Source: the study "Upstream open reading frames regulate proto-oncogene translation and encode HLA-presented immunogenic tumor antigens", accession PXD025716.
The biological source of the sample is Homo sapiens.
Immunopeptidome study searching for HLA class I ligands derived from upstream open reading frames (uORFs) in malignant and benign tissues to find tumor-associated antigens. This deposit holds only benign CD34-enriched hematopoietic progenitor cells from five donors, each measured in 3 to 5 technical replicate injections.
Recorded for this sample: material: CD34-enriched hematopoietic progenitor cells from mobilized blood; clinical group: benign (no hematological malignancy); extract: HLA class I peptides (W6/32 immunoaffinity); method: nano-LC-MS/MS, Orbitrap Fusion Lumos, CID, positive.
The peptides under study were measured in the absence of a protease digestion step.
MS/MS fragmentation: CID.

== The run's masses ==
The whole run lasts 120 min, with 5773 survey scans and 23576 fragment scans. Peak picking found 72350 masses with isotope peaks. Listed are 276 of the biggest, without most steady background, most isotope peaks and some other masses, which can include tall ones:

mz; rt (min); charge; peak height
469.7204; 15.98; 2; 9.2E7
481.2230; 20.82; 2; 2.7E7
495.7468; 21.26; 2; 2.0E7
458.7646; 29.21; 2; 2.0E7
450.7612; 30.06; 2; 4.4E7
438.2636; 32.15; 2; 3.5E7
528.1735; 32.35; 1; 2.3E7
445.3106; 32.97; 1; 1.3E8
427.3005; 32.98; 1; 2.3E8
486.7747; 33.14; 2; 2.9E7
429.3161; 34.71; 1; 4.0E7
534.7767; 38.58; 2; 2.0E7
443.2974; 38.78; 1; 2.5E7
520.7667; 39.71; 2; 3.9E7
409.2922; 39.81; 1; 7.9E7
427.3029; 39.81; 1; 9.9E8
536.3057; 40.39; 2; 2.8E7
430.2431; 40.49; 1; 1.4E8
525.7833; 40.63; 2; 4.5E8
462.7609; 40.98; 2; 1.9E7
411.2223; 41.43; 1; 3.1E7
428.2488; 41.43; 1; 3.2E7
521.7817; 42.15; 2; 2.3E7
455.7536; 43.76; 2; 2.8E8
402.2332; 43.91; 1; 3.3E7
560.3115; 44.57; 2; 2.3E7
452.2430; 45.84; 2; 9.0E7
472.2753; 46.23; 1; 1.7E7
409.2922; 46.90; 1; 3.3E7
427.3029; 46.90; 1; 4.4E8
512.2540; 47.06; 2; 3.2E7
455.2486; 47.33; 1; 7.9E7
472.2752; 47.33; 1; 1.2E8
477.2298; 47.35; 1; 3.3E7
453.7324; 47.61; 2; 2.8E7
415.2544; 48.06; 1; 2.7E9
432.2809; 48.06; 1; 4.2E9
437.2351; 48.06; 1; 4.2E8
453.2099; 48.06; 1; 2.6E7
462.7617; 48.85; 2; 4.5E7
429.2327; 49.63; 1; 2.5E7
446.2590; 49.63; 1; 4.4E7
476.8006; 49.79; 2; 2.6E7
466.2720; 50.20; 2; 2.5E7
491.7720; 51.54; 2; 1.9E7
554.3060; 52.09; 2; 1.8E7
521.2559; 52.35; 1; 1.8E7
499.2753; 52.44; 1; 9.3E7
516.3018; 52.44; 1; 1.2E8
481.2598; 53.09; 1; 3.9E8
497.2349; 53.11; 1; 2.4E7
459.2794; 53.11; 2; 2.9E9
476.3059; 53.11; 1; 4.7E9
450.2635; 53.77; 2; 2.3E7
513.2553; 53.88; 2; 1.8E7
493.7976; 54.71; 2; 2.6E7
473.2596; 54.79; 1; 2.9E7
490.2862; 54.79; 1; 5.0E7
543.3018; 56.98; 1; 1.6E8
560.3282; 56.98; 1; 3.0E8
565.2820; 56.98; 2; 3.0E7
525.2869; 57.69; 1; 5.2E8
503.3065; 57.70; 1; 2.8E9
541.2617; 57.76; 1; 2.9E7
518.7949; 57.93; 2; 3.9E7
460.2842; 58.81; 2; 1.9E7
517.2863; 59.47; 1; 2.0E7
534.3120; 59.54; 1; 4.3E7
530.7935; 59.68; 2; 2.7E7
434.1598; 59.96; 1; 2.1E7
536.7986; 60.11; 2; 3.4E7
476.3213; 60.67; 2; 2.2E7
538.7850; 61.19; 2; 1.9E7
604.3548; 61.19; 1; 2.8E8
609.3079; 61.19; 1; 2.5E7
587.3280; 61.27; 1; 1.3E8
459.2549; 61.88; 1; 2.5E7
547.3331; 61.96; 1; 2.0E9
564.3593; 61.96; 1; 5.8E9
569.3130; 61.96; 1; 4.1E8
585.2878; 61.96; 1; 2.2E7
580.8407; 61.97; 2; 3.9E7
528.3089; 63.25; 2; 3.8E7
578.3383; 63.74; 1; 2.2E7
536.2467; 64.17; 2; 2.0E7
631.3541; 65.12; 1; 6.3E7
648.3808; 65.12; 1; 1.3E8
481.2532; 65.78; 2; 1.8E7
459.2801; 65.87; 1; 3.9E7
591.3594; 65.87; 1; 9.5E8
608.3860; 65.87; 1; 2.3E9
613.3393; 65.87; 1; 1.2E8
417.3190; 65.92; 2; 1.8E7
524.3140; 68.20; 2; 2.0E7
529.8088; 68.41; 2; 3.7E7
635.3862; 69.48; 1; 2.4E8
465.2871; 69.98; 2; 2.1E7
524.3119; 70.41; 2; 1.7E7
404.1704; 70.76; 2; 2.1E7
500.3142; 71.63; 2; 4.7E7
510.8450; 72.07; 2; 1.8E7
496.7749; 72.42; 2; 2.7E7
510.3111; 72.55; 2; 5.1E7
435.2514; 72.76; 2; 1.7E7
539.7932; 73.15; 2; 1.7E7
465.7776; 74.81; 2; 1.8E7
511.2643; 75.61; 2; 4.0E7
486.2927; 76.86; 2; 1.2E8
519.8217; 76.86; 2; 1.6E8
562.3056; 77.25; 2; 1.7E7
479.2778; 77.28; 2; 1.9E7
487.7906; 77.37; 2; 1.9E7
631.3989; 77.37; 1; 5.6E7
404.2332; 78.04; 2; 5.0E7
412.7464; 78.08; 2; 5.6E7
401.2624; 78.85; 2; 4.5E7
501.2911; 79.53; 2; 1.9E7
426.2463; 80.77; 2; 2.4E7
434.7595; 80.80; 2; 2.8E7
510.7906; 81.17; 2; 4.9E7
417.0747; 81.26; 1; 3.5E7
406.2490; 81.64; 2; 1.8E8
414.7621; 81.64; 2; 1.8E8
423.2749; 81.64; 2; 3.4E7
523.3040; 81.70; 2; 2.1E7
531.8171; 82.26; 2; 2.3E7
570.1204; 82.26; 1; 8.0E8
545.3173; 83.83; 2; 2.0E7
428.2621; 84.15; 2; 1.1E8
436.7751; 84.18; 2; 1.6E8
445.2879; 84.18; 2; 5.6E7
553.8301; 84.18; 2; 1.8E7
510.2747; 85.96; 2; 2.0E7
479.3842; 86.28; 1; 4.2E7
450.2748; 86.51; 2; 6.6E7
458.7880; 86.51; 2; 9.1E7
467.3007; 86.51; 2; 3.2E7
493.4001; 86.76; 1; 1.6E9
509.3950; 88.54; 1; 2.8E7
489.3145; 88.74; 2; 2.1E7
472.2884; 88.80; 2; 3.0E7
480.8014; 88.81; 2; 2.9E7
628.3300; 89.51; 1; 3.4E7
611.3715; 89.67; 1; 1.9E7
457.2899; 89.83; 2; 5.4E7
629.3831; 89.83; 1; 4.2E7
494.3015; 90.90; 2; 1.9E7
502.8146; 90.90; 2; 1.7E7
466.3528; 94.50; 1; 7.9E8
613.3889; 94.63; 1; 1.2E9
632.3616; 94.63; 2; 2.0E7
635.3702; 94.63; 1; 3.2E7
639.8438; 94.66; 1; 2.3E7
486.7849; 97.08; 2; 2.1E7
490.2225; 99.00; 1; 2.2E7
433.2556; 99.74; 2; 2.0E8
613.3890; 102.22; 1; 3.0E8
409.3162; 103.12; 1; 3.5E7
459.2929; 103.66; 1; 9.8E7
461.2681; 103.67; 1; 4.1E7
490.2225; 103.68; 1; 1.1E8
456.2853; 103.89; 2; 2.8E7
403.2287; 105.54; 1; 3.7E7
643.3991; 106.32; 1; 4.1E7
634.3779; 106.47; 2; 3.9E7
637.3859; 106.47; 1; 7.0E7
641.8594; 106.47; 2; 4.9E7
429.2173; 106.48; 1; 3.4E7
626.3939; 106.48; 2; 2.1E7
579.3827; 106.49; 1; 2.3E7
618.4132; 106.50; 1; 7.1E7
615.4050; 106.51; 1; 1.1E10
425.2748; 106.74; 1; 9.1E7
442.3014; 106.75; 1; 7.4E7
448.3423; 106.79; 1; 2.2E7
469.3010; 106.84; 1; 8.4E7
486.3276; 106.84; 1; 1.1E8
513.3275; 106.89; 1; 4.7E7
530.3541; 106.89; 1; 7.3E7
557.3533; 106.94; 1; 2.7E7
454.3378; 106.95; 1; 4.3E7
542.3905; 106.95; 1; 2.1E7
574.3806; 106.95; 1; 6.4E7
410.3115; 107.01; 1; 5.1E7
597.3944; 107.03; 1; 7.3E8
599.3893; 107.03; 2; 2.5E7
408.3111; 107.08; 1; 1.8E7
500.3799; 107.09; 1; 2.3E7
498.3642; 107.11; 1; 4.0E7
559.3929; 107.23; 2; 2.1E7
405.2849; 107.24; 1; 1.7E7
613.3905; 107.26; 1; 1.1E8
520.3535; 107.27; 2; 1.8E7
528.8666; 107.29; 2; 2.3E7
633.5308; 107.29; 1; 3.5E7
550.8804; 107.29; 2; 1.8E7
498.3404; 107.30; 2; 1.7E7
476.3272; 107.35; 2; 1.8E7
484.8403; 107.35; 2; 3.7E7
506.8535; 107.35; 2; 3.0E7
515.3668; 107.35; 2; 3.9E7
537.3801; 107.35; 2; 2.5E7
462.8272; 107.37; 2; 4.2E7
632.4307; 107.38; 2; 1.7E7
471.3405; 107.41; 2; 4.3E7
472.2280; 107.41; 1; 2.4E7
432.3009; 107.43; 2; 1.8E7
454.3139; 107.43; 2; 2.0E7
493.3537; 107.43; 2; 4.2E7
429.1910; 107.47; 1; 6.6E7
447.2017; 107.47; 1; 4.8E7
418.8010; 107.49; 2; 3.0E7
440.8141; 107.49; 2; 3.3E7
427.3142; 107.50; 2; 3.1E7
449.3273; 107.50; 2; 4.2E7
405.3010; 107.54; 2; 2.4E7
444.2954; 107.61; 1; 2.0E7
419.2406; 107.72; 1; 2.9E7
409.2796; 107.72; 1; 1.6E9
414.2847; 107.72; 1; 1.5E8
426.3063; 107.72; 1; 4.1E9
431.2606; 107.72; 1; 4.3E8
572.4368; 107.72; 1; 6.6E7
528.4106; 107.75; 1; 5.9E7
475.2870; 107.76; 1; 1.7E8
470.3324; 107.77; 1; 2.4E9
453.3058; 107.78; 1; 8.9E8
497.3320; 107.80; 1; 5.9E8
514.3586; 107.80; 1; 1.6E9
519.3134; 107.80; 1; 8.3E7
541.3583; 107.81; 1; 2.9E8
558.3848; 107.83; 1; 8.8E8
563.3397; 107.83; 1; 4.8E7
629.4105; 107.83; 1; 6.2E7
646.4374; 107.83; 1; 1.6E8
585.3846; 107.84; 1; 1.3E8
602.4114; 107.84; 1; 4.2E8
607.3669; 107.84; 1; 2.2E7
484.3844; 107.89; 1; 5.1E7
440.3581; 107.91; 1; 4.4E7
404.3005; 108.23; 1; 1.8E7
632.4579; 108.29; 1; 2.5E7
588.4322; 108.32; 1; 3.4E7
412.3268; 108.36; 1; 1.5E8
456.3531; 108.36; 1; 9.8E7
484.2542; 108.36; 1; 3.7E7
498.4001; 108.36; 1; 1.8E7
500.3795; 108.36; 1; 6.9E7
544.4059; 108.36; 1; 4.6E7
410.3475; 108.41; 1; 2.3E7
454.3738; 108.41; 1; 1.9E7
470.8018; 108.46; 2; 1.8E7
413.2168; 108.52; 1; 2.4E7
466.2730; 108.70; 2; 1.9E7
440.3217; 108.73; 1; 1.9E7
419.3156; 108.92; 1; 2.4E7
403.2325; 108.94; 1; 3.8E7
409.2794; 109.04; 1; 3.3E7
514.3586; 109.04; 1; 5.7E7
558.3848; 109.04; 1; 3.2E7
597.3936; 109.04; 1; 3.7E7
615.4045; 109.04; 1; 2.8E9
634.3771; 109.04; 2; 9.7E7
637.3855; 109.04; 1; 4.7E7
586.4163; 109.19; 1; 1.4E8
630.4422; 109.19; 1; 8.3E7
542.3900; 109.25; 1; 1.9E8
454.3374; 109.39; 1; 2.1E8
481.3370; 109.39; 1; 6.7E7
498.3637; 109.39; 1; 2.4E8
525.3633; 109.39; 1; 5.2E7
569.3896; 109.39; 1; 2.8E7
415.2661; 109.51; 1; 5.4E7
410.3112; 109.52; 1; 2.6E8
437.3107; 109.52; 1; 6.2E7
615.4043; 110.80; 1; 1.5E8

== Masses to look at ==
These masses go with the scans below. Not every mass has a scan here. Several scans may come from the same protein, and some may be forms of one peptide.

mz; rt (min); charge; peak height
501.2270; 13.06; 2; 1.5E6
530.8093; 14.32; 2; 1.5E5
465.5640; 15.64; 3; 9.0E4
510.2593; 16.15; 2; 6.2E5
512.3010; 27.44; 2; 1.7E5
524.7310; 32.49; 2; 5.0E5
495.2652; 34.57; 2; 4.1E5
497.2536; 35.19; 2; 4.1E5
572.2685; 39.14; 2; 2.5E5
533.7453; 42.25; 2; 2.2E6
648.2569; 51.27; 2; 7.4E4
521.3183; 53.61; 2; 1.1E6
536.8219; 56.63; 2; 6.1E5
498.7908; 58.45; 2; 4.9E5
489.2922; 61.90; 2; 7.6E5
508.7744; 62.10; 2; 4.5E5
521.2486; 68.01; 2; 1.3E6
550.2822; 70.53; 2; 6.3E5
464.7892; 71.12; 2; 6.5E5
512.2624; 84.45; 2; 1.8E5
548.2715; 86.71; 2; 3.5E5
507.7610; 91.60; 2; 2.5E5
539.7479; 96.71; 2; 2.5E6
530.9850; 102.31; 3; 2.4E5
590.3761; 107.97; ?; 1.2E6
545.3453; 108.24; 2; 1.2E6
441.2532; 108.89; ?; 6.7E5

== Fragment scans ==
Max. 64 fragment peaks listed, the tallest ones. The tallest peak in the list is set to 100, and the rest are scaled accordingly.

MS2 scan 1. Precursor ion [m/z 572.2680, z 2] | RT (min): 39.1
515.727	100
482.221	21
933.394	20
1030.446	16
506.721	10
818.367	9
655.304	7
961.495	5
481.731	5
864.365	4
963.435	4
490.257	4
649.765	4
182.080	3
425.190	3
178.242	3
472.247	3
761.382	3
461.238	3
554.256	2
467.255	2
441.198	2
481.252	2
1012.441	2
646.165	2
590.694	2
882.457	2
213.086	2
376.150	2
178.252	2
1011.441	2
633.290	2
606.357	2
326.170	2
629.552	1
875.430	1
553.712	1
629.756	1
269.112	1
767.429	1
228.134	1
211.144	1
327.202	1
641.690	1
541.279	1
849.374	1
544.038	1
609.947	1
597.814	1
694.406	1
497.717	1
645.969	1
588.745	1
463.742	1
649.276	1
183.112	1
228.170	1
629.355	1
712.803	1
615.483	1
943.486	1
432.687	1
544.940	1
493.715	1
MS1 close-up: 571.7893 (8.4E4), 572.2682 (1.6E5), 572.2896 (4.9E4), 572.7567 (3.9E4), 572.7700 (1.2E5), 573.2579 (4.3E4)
Peak identities: 182.080 y1, 269.112 y2, 554.256 y4, 655.304 y5, 818.367 y6, 933.394 y7, 1030.446 y8, 515.727 y8++, 211.144 b2, 326.170 b3, 875.430 b7, 481.731 b8++, 1012.441 y8-H2O, 506.721 y8-H2O++, 213.086 int. PD, 376.150 int. PDY
Sequences that fit: {"IPDYTRESY": "99%"}

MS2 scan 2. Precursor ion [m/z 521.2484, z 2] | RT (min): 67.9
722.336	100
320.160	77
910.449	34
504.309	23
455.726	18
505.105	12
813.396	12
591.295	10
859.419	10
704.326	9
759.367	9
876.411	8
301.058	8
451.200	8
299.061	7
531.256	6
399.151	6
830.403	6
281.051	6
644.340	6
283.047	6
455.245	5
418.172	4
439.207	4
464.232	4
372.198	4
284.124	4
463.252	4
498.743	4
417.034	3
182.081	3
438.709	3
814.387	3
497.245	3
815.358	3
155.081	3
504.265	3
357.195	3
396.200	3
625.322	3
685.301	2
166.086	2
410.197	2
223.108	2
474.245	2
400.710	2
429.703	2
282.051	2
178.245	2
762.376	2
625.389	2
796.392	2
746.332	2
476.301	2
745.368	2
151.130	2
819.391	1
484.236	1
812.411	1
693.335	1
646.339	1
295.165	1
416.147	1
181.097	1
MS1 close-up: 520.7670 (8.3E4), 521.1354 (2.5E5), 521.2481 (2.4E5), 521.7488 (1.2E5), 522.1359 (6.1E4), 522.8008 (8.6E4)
Peak identities: 166.086 y1, 223.108 y2, 320.160 y3, 451.200 y4, 685.301 y6, 813.396 y7, 910.449 y8, 455.726 y8++, 357.195 b3, 504.265 b4, 591.295 b5, 722.336 b6, 819.391 b7, 410.197 b7++, 876.411 b8, 438.709 b8++, 704.326 b6-H2O, 429.703 b8-H2O++, 155.081 int. PG
Sequences that fit: {"MPKFSMPGF": "99%"}
Further peaks fit a co-eluting peptide: DPADIIHDF [z=2] - 284.124 b3, 399.151 b4, 418.172 y3, 531.256 y4, 625.322 b6, 644.340 y5, 759.367 y6, 762.376 b7, 830.403 y7

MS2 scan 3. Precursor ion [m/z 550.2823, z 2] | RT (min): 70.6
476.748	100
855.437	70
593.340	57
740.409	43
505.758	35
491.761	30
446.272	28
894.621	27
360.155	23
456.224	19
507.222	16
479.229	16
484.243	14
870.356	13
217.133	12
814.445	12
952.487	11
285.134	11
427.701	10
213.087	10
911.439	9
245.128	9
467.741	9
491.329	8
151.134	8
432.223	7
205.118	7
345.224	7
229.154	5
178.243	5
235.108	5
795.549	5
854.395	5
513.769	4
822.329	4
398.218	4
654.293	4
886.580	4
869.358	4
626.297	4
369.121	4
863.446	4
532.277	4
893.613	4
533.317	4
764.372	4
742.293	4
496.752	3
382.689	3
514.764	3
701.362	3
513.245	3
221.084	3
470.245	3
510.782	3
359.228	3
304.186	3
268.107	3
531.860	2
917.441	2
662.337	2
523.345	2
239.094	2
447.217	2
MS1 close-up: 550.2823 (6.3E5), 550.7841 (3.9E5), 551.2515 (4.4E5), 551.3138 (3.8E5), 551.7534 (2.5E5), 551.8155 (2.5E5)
Peak identities: 345.224 y3, 446.272 y4, 593.340 y5, 740.409 y6, 855.437 y7, 952.487 y8, 476.748 y8++, 245.128 b2, 360.155 b3, 507.222 b4, 654.293 b5, 911.439 b7, 456.224 b7++, 505.758 b8++, 467.741 y8-H2O++, 447.217 b7-H2O++, 496.752 b8-H2O++, 217.133 a2, 479.229 a4, 626.297 a5, 213.087 int. PD, 764.372 int. PDFFTR
Sequences that fit: {"FPDFFTRVA": "99%"}
Further peaks fit a co-eluting peptide: FHIDFGHIL [z=2] - 285.134 b2, 398.218 b3, 513.245 b4, 701.362 y6, 814.445 y7, 854.395 b7

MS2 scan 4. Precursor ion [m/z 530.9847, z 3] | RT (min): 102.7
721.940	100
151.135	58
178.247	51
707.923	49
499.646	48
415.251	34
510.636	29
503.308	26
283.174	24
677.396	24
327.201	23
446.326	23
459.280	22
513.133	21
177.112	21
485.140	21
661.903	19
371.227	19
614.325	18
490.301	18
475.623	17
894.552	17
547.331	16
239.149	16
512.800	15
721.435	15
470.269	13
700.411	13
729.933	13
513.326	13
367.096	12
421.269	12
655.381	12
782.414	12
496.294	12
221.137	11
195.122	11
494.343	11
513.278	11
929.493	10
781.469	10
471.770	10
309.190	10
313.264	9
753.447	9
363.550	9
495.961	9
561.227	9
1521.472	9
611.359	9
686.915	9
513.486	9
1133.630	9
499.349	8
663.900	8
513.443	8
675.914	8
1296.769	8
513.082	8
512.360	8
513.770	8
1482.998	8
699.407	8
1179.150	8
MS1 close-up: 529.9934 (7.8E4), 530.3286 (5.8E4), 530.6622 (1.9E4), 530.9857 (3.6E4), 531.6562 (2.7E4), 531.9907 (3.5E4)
Peak identities: no assignments
Sequences that fit: no confident match

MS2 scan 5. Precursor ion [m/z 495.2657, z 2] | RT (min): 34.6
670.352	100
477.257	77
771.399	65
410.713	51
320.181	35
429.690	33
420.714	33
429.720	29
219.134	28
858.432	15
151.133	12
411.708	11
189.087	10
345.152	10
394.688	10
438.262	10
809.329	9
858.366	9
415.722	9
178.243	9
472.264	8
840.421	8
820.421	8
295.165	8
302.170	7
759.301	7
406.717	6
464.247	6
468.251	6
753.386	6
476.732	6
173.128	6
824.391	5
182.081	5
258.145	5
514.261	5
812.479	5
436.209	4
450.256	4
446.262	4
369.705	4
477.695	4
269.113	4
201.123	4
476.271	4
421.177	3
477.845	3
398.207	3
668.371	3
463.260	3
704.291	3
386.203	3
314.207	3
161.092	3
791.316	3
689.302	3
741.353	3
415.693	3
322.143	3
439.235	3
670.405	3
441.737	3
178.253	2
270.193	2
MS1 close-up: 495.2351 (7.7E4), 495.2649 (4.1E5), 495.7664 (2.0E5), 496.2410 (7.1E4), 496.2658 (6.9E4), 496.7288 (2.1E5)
Peak identities: 219.134 y2, 320.181 y3, 476.271 y5, 270.193 b2, 514.261 b4, 670.352 b6, 771.399 b7, 386.203 b7++, 858.432 b8, 429.720 b8++, 201.123 y2-H2O, 302.170 y3-H2O, 753.386 b7-H2O, 840.421 b8-H2O, 420.714 b8-H2O++, 161.092 int. TS-CO, 189.087 int. TS, 258.145 int. GVT
Sequences that fit: {"IRDEGVTSL": "99%"}

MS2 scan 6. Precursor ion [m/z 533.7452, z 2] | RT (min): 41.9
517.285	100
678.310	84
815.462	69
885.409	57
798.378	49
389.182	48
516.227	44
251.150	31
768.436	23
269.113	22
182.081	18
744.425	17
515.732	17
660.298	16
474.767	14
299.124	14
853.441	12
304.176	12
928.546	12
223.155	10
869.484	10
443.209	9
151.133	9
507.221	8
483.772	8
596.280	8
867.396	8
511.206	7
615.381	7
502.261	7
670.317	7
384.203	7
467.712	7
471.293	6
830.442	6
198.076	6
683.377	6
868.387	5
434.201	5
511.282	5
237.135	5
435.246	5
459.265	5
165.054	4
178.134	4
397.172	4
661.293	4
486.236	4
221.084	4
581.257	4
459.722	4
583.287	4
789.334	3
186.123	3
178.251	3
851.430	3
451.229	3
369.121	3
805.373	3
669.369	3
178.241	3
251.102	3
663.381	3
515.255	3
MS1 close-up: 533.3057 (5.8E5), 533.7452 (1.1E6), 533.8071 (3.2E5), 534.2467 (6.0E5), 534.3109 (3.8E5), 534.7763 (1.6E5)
Peak identities: 182.081 y1, 269.113 y2, 397.172 y3, 581.257 y5, 678.310 y6, 389.182 b3, 486.236 b4, 583.287 b5, 670.317 b6, 798.378 b7, 885.409 b8, 251.102 y2-H2O, 660.298 y6-H2O, 789.334 y7-NH3, 867.396 b8-H2O, 868.387 b8-NH3
Sequences that fit: {"YPQPPSQSY": "98%"}

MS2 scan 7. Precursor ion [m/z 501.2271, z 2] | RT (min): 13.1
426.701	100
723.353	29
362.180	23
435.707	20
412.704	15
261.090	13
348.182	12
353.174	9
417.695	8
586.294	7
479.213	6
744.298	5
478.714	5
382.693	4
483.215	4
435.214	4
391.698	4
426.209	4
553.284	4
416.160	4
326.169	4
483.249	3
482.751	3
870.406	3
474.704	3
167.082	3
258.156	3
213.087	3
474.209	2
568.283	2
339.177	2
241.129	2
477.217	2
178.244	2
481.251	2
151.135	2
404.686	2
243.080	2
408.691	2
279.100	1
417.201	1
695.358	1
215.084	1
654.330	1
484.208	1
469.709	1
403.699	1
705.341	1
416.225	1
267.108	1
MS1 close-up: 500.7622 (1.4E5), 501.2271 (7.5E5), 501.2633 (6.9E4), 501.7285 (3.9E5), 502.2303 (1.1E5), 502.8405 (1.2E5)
Peak identities: 279.100 y2, 416.160 y3, 744.298 y7, 258.156 b2, 586.294 b6, 723.353 b7, 362.180 b7++, 426.701 b8++, 261.090 y2-H2O, 241.129 b2-NH3, 481.251 b5-H2O, 568.283 b6-H2O, 705.341 b7-H2O, 353.174 b7-H2O++, 417.695 b8-H2O++, 695.358 a7, 267.108 int. HE
Sequences that fit: {"TRGPSSHEM": "99%"}

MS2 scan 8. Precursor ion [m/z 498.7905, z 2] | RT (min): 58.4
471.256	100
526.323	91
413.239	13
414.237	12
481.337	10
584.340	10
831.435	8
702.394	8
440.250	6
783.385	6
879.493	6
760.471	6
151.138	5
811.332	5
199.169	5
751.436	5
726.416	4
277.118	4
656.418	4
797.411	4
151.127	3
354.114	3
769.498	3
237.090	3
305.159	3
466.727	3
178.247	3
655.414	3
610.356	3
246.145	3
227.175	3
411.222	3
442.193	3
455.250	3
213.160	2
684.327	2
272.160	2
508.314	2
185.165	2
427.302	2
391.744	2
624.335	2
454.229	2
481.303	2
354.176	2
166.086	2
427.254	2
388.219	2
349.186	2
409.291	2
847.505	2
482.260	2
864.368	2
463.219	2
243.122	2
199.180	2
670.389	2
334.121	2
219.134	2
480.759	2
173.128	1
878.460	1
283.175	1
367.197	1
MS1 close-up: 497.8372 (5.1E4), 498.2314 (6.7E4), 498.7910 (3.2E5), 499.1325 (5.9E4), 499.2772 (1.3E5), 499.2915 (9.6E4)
Peak identities: 246.145 y2, 471.256 y4, 584.340 y5, 213.160 b2, 413.239 b4, 526.323 b5, 751.436 b7, 879.493 b8, 454.229 y4-NH3, 508.314 b5-H2O, 185.165 a2, 354.176 int. PQQ, 411.222 int. AELP, 427.254 int. LAEL
Sequences that fit: {"VLAELPQQV": "85%", "VLAEIPQQV": "10%"}
These differ only by I and L, which have the same mass.

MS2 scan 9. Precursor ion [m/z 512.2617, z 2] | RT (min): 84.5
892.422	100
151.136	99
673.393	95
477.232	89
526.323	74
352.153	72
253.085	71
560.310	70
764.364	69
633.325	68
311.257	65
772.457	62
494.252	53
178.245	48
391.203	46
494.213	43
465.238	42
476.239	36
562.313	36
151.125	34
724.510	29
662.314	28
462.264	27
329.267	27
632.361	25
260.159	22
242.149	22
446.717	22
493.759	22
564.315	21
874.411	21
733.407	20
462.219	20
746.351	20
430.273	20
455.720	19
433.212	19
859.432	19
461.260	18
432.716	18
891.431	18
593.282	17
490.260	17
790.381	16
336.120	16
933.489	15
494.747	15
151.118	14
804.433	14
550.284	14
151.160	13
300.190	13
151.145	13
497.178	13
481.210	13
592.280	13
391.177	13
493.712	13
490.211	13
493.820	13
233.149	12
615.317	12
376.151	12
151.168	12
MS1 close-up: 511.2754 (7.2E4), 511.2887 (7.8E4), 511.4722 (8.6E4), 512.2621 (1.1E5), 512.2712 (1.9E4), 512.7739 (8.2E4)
Peak identities: 260.159 y2, 391.203 y3, 433.212 b4, 633.325 b6, 764.364 b7, 892.422 b8, 242.149 y2-H2O, 859.432 y8-NH3, 615.317 b6-H2O, 746.351 b7-H2O, 874.411 b8-H2O
Sequences that fit: {"FLGDSIMQL": "99%"}
Further peaks fit a co-eluting peptide: FLDALIVSM[Oxidation] [z=2] - 253.085 y2, 352.153 y3, 465.238 y4, 560.310 b5, 673.393 b6, 772.457 b7

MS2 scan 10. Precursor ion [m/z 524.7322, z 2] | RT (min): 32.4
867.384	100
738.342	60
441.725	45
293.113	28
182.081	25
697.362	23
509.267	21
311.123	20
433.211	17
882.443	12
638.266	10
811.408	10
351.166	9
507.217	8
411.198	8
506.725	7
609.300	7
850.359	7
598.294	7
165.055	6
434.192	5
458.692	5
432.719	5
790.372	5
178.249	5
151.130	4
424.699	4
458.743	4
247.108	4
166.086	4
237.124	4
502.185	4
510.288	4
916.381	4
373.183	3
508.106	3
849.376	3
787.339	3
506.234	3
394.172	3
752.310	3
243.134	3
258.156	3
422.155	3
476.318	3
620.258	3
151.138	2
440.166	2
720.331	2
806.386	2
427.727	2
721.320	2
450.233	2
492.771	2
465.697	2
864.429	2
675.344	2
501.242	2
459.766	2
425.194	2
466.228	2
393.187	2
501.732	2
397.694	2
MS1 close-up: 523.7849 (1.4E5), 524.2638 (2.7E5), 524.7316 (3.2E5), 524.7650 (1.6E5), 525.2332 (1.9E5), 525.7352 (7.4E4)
Peak identities: 182.081 y1, 311.123 y2, 440.166 y3, 638.266 y5, 752.310 y6, 411.198 b4, 609.300 b6, 738.342 b7, 867.384 b8, 293.113 y2-H2O, 422.155 y3-H2O, 620.258 y5-H2O, 393.187 b4-H2O, 394.172 b4-NH3, 720.331 b7-H2O, 721.320 b7-NH3, 849.376 b8-H2O, 850.359 b8-NH3
Sequences that fit: {"QPANPTEEY": "99%"}
Further peaks fit a co-eluting peptide: TRDPQVNAF [z=2] - 166.086 y1, 237.124 y2, 258.156 b2, 351.166 y3, 373.183 b3, 450.233 y4, 598.294 b5, 675.344 y6, 697.362 b6, 790.372 y7, 811.408 b7, 882.443 b8

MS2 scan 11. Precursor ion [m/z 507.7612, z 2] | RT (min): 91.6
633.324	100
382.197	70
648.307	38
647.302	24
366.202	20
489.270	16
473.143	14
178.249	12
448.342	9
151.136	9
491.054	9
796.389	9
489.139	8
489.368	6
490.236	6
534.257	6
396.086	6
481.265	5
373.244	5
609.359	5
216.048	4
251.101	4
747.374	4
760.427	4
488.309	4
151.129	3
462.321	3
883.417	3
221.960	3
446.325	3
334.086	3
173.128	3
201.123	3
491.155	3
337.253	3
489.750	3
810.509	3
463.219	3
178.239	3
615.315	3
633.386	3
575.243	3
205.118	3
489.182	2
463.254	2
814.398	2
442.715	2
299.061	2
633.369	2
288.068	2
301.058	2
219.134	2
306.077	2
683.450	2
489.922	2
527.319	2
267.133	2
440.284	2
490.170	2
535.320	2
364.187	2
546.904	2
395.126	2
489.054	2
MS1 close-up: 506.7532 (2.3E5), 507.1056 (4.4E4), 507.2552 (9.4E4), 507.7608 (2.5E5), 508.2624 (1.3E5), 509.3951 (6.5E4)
Peak identities: 219.134 y2, 382.197 y3, 481.265 y4, 814.398 y7, 201.123 b2, 463.219 b4, 534.257 b5, 633.324 b6, 796.389 b7, 883.417 b8, 364.187 y3-H2O, 463.254 y4-H2O, 615.315 b6-H2O, 173.128 a2, 251.101 int. YS
Sequences that fit: {"SLFDAVYSL": "99%"}

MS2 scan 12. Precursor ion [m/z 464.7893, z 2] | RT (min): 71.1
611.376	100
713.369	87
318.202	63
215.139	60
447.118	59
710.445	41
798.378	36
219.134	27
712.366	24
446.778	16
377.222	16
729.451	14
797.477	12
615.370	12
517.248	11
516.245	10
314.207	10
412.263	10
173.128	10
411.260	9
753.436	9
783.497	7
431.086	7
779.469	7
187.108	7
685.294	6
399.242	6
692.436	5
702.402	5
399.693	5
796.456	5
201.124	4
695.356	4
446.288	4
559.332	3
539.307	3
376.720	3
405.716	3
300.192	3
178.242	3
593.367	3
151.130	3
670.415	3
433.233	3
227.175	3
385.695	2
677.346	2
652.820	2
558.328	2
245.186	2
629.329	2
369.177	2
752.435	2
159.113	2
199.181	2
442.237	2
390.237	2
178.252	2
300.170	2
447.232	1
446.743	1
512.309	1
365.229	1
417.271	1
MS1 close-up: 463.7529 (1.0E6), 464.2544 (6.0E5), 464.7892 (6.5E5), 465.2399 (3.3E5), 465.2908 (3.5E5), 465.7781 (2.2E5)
Peak identities: 219.134 y2, 318.202 y3, 417.271 y4, 615.370 y6, 702.402 y7, 227.175 b2, 314.207 b3, 411.260 b4, 512.309 b5, 611.376 b6, 710.445 b7, 797.477 b8, 201.124 y2-H2O, 300.192 y3-H2O, 593.367 b6-H2O, 692.436 b7-H2O, 779.469 b8-H2O, 199.181 a2
Sequences that fit: {"ILSPTVVSI": "99%"}
Further peaks fit a co-eluting peptide: SSPPFPVPV [z=2] - 215.139 y2, 369.177 b4, 516.245 b5, 558.328 y5, 712.366 b7, 752.435 y7

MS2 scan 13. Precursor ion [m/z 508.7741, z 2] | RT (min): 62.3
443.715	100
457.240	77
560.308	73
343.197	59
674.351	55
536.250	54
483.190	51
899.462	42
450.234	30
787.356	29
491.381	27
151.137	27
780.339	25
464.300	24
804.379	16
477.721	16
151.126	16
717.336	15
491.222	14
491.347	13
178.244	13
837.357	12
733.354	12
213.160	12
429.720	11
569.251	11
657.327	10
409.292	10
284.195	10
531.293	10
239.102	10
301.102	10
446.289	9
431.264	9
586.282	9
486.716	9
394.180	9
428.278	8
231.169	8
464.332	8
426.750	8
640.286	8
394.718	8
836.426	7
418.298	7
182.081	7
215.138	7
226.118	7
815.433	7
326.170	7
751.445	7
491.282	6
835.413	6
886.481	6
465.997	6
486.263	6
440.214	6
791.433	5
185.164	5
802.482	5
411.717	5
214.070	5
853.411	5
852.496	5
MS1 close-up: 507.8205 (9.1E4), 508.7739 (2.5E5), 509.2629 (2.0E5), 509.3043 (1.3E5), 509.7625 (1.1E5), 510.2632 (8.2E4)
Peak identities: 343.197 y3, 457.240 y4, 586.282 y5, 733.354 y6, 213.160 b2, 284.195 b3, 431.264 b4, 560.308 b5, 674.351 b6, 899.462 b8, 326.170 y3-NH3, 440.214 y4-NH3, 569.251 y5-NH3, 787.356 y7-NH3, 657.327 b6-NH3, 185.164 a2
Sequences that fit: {"VLAFENPQV": "99%"}

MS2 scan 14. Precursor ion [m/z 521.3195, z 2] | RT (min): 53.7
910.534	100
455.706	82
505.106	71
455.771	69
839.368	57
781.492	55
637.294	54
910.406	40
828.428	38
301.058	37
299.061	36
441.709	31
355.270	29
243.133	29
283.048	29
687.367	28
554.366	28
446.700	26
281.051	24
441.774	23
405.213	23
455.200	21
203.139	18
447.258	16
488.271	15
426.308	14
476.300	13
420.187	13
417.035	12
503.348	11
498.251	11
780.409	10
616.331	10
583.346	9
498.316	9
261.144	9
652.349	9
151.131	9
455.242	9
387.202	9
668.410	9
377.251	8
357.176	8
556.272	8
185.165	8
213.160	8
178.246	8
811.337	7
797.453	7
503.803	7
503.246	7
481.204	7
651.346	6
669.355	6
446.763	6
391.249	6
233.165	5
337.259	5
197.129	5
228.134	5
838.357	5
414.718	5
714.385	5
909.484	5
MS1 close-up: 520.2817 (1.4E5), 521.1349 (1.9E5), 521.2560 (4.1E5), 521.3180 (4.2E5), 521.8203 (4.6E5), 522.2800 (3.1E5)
Peak identities: 261.144 y2, 488.271 y4, 616.331 y5, 687.367 y6, 355.270 b3, 426.308 b4, 554.366 b5, 668.410 b6, 781.492 b7, 391.249 b7++, 910.534 b8, 455.771 b8++, 243.133 y2-H2O, 669.355 y6-H2O, 337.259 b3-H2O, 446.763 b8-H2O++, 447.258 b8-NH3++, 357.176 int. NLE
Sequences that fit: {"KLIAQNLEL": "99%"}

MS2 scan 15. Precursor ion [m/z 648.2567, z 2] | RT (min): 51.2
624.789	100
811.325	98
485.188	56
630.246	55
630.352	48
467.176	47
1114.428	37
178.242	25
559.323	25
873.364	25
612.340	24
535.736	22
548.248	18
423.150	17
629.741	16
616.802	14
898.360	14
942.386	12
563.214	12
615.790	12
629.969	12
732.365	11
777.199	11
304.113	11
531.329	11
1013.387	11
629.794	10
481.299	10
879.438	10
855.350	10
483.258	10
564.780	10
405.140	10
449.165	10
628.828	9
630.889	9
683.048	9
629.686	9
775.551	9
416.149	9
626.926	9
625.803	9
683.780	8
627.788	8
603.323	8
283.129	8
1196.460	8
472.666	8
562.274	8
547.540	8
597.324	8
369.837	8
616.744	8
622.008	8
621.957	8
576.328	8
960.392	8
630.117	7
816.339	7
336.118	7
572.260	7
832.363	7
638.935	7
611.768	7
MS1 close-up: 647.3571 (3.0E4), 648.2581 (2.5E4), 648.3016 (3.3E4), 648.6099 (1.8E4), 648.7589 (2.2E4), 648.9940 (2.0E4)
Peak identities: 283.129 y2, 485.188 y4, 816.339 y7, 873.364 y8, 960.392 y9, 336.118 b3, 423.150 b4, 811.325 b8, 898.360 b9, 1013.387 b10, 1114.428 b11, 467.176 y4-H2O, 855.350 y8-H2O, 942.386 y9-H2O, 405.140 b4-H2O, 630.246 b7-H2O, 304.113 int. SDT
Sequences that fit: {"DGYSGPAYSDTY": "99%"}

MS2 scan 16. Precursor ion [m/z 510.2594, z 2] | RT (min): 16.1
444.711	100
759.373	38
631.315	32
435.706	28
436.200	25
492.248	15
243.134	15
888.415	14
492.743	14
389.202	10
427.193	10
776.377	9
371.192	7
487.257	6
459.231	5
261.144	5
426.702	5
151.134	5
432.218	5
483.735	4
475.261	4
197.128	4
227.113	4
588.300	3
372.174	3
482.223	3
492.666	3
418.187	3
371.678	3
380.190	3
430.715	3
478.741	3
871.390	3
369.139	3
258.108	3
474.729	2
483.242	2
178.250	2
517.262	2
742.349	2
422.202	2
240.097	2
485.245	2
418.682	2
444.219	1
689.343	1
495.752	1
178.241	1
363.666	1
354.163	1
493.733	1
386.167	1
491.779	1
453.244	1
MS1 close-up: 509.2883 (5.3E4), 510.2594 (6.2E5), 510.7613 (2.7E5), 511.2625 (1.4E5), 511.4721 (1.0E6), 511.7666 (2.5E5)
Peak identities: 261.144 y2, 389.202 y3, 517.262 y4, 588.300 y5, 689.343 y6, 776.377 y7, 432.218 b4, 631.315 b6, 759.373 b7, 380.190 b7++, 888.415 b8, 444.711 b8++, 243.134 y2-H2O, 371.192 y3-H2O, 372.174 y3-NH3, 227.113 b2-NH3, 485.245 b5-H2O, 742.349 b7-NH3, 371.678 b7-NH3++, 871.390 b8-NH3, 435.706 b8-H2O++, 436.200 b8-NH3++, 240.097 int. QE-H2O, 258.108 int. QE, 386.167 int. QQE
Sequences that fit: {"SRSTAQQEL": "99%"}

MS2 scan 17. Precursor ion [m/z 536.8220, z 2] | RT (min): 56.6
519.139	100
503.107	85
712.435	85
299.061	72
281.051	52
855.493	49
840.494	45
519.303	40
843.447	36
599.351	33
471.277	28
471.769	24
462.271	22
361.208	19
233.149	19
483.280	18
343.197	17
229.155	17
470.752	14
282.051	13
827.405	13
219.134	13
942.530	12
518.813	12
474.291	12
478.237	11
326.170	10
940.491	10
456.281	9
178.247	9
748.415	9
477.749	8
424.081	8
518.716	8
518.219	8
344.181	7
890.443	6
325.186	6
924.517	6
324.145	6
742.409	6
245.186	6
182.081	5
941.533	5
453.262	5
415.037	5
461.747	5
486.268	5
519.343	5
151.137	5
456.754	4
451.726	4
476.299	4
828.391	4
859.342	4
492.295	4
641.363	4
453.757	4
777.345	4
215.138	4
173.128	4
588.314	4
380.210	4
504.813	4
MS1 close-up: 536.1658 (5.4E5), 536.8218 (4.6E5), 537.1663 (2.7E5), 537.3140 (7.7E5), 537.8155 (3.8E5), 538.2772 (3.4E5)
Peak identities: 233.149 y2, 361.208 y3, 474.291 y4, 486.268 b4, 599.351 b5, 712.435 b6, 840.494 b7, 941.533 b8, 471.277 b8++, 215.138 y2-H2O, 343.197 y3-H2O, 344.181 y3-NH3, 456.281 y4-H2O, 924.517 b8-NH3, 462.271 b8-H2O++
Sequences that fit: {"TRDLLIQTI": "99%"}
Further peaks fit a co-eluting peptide: RLIEETISI [z=2] - 219.134 y2, 641.363 b5, 742.409 b6, 855.493 b7, 942.530 b8

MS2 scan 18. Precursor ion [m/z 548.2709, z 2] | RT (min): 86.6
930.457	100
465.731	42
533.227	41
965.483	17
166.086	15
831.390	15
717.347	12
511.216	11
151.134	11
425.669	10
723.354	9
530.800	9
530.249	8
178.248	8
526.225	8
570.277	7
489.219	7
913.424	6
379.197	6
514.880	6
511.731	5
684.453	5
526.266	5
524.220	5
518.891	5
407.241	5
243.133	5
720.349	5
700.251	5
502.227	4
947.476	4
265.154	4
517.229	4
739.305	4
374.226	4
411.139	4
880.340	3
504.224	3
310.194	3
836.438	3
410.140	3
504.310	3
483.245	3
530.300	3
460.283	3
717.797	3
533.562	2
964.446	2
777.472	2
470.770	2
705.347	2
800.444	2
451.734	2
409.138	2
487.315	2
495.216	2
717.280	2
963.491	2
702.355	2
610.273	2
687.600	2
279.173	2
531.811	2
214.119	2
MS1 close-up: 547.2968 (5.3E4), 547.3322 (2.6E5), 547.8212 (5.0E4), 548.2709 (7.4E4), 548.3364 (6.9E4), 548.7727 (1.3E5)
Peak identities: 166.086 y1, 265.154 y2, 379.197 y3, 526.266 y4, 570.277 b5, 717.347 b6, 831.390 b7, 930.457 b8, 913.424 b8-NH3
Sequences that fit: {"TPEELFNVF": "99%"}

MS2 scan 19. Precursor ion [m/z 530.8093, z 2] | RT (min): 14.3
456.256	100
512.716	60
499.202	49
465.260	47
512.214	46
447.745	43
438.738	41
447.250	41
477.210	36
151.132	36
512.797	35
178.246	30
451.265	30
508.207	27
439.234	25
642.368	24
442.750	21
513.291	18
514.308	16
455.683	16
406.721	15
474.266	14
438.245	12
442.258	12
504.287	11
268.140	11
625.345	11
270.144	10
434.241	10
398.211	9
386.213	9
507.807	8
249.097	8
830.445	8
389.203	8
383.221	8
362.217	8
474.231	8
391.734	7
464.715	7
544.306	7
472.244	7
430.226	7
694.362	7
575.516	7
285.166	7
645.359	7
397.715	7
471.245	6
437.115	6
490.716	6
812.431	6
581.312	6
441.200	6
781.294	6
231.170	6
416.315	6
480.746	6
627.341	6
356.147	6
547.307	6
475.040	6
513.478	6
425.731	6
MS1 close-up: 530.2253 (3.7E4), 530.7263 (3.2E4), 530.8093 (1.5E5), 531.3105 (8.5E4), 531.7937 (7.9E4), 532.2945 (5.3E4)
Peak identities: 231.170 y2, 547.307 y5, 285.166 b2, 386.213 b3, 514.308 b4, 642.368 b5, 830.445 b7, 465.260 b8++, 268.140 b2-NH3, 625.345 b5-NH3, 812.431 b7-H2O, 406.721 b7-H2O++, 456.256 b8-H2O++
Sequences that fit: {"QRTKQSTVL": "99%"}

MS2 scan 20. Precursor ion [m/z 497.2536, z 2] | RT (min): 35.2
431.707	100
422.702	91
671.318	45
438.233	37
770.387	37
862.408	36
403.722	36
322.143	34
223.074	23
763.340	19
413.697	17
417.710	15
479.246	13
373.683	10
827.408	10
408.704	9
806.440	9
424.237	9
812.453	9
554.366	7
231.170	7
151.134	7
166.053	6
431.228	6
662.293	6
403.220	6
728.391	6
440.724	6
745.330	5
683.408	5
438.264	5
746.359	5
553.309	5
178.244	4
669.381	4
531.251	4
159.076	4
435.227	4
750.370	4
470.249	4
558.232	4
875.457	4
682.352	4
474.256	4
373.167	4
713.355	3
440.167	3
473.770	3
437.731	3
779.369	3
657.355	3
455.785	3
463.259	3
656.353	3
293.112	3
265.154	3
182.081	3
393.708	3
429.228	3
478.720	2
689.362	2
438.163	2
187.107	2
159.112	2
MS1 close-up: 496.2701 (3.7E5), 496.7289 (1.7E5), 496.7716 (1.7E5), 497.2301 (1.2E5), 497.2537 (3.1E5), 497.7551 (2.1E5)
Peak identities: 231.170 y2, 463.259 y4, 750.370 y7, 531.251 b5, 662.293 b6, 763.340 b7, 862.408 b8, 431.707 b8++, 745.330 b7-H2O, 373.167 b7-H2O++, 422.702 b8-H2O++
Sequences that fit: {"SRTGEMTVL": "98%"}
Further peaks fit a co-eluting peptide: AAAKVLEEY [z=2] - 182.081 y1, 440.167 y3, 554.366 b6, 683.408 b7, 812.453 b8

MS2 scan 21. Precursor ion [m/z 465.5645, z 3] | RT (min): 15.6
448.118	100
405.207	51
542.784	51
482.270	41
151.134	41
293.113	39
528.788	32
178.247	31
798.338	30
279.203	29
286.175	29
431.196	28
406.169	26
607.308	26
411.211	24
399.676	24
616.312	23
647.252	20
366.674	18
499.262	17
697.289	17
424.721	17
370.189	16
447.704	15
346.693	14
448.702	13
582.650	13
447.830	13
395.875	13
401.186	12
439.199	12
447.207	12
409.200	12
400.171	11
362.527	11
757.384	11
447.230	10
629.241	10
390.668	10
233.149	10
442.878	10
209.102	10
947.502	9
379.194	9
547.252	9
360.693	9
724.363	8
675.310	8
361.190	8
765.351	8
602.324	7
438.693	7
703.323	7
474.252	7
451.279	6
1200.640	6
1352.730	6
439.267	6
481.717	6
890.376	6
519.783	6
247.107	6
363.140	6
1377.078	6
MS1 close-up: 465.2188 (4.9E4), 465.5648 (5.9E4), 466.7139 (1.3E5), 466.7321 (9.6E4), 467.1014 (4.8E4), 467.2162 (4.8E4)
Peak identities: 547.252 y4, 675.310 y5, 482.270 b4, 360.693 b6++, 424.721 b7++, 947.502 b8, 474.252 b8++, 542.784 b9++, 607.308 b10++, 293.113 y2-H2O, 448.702 y7-NH3++
Sequences that fit: {"RPVETHQVHEY": "99%"}

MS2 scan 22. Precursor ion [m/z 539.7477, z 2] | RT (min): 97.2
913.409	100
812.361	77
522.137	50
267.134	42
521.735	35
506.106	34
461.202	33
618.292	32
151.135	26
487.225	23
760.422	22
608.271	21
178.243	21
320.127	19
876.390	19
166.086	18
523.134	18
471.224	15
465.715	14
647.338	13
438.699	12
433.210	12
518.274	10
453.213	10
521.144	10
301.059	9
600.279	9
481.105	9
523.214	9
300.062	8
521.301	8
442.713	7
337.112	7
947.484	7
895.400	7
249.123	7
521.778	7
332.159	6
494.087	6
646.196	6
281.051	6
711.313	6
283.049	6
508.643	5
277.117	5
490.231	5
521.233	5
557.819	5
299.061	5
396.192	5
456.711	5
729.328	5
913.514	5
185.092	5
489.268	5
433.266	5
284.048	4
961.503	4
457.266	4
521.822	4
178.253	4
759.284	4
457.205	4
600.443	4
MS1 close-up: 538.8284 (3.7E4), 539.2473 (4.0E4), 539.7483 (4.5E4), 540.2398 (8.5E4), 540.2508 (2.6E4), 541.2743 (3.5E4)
Peak identities: 166.086 y1, 267.134 y2, 471.224 y4, 618.292 y5, 185.092 b2, 332.159 b3, 461.202 b4, 608.271 b5, 812.361 b7, 913.409 b8, 249.123 y2-H2O, 396.192 y3-H2O, 453.213 y4-H2O, 600.279 y5-H2O, 729.328 y6-H2O, 876.390 y7-H2O, 895.400 b8-H2O, 433.210 a4, 277.117 int. FE
Sequences that fit: {"SPFEFGFTF": "99%"}

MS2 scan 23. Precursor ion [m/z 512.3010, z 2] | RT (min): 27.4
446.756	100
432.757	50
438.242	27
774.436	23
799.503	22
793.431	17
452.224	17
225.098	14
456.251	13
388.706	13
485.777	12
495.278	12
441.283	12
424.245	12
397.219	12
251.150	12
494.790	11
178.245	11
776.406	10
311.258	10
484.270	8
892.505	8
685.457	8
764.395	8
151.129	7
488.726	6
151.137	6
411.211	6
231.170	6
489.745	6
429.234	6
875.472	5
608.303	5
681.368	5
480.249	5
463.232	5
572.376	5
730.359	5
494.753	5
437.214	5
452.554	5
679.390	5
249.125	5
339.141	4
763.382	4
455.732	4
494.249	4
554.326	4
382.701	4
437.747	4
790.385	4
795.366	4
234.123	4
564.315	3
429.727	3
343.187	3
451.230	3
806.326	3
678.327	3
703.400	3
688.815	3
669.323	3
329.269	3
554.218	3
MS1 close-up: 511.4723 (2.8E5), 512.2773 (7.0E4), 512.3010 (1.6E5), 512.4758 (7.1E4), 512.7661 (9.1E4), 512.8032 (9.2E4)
Peak identities: 231.170 y2, 572.376 y5, 685.457 y6, 799.503 y7, 225.098 b2, 339.141 b3, 452.224 b4, 793.431 b7, 397.219 b7++, 892.505 b8, 446.756 b8++, 776.406 b7-NH3, 388.706 b7-NH3++, 875.472 b8-NH3, 437.747 b8-H2O++, 438.242 b8-NH3++, 441.283 int. KNVV
Sequences that fit: {"SHNIKNVVL": "99%"}

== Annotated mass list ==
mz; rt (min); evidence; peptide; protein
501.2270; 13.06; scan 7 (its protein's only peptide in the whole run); TRGPSSHEM; CSTF2T (rests on one peptide)
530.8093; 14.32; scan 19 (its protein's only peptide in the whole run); QRTKQSTVL; RBM17 (rests on one peptide)
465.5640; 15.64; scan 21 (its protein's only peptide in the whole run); RPVETHQVHEY; PPP2R2D (rests on one peptide)
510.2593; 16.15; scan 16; SRSTAQQEL; COPB2
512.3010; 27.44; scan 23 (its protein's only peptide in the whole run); SHNIKNVVL; USP37 (rests on one peptide)
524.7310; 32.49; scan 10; QPANPTEEY; MED21
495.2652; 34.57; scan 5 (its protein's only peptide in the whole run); IRDEGVTSL; SLC25A20 (rests on one peptide)
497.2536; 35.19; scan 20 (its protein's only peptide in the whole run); SRTGEMTVL; POLR3D (rests on one peptide)
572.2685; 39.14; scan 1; IPDYTRESY; KLHL23
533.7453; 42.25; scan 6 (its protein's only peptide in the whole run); YPQPPSQSY; ANXA7 (rests on one peptide)
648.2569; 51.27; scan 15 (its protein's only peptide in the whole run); DGYSGPAYSDTY; GCA (rests on one peptide)
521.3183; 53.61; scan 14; KLIAQNLEL; KIF11
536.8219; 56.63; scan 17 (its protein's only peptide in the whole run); TRDLLIQTI; TRDMT1 (rests on one peptide)
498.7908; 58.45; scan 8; VLAELPQQV; CPNE2 (or a close relative)
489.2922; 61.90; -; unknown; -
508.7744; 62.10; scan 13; VLAFENPQV; ARMC8
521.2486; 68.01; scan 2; MPKFSMPGF; AHNAK
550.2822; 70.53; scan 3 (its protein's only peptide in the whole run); FPDFFTRVA; PRTN3 (rests on one peptide)
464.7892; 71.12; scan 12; ILSPTVVSI; KIF11
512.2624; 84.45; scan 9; FLGDSIMQL; DROSHA
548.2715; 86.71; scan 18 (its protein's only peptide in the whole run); TPEELFNVF; DNAJC18 (rests on one peptide)
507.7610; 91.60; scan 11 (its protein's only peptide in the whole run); SLFDAVYSL; PRKAG2 (rests on one peptide)
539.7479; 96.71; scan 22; SPFEFGFTF; DNAJB6
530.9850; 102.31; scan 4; unknown; -
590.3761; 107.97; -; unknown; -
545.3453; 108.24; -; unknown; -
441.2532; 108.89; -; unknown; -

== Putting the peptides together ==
- Scans 12 and 14: 2 peptides of Kinesin-like protein KIF11 (KIF11, P52732). These scans cover residues 639-647 and 890-898 of its 1056 residues.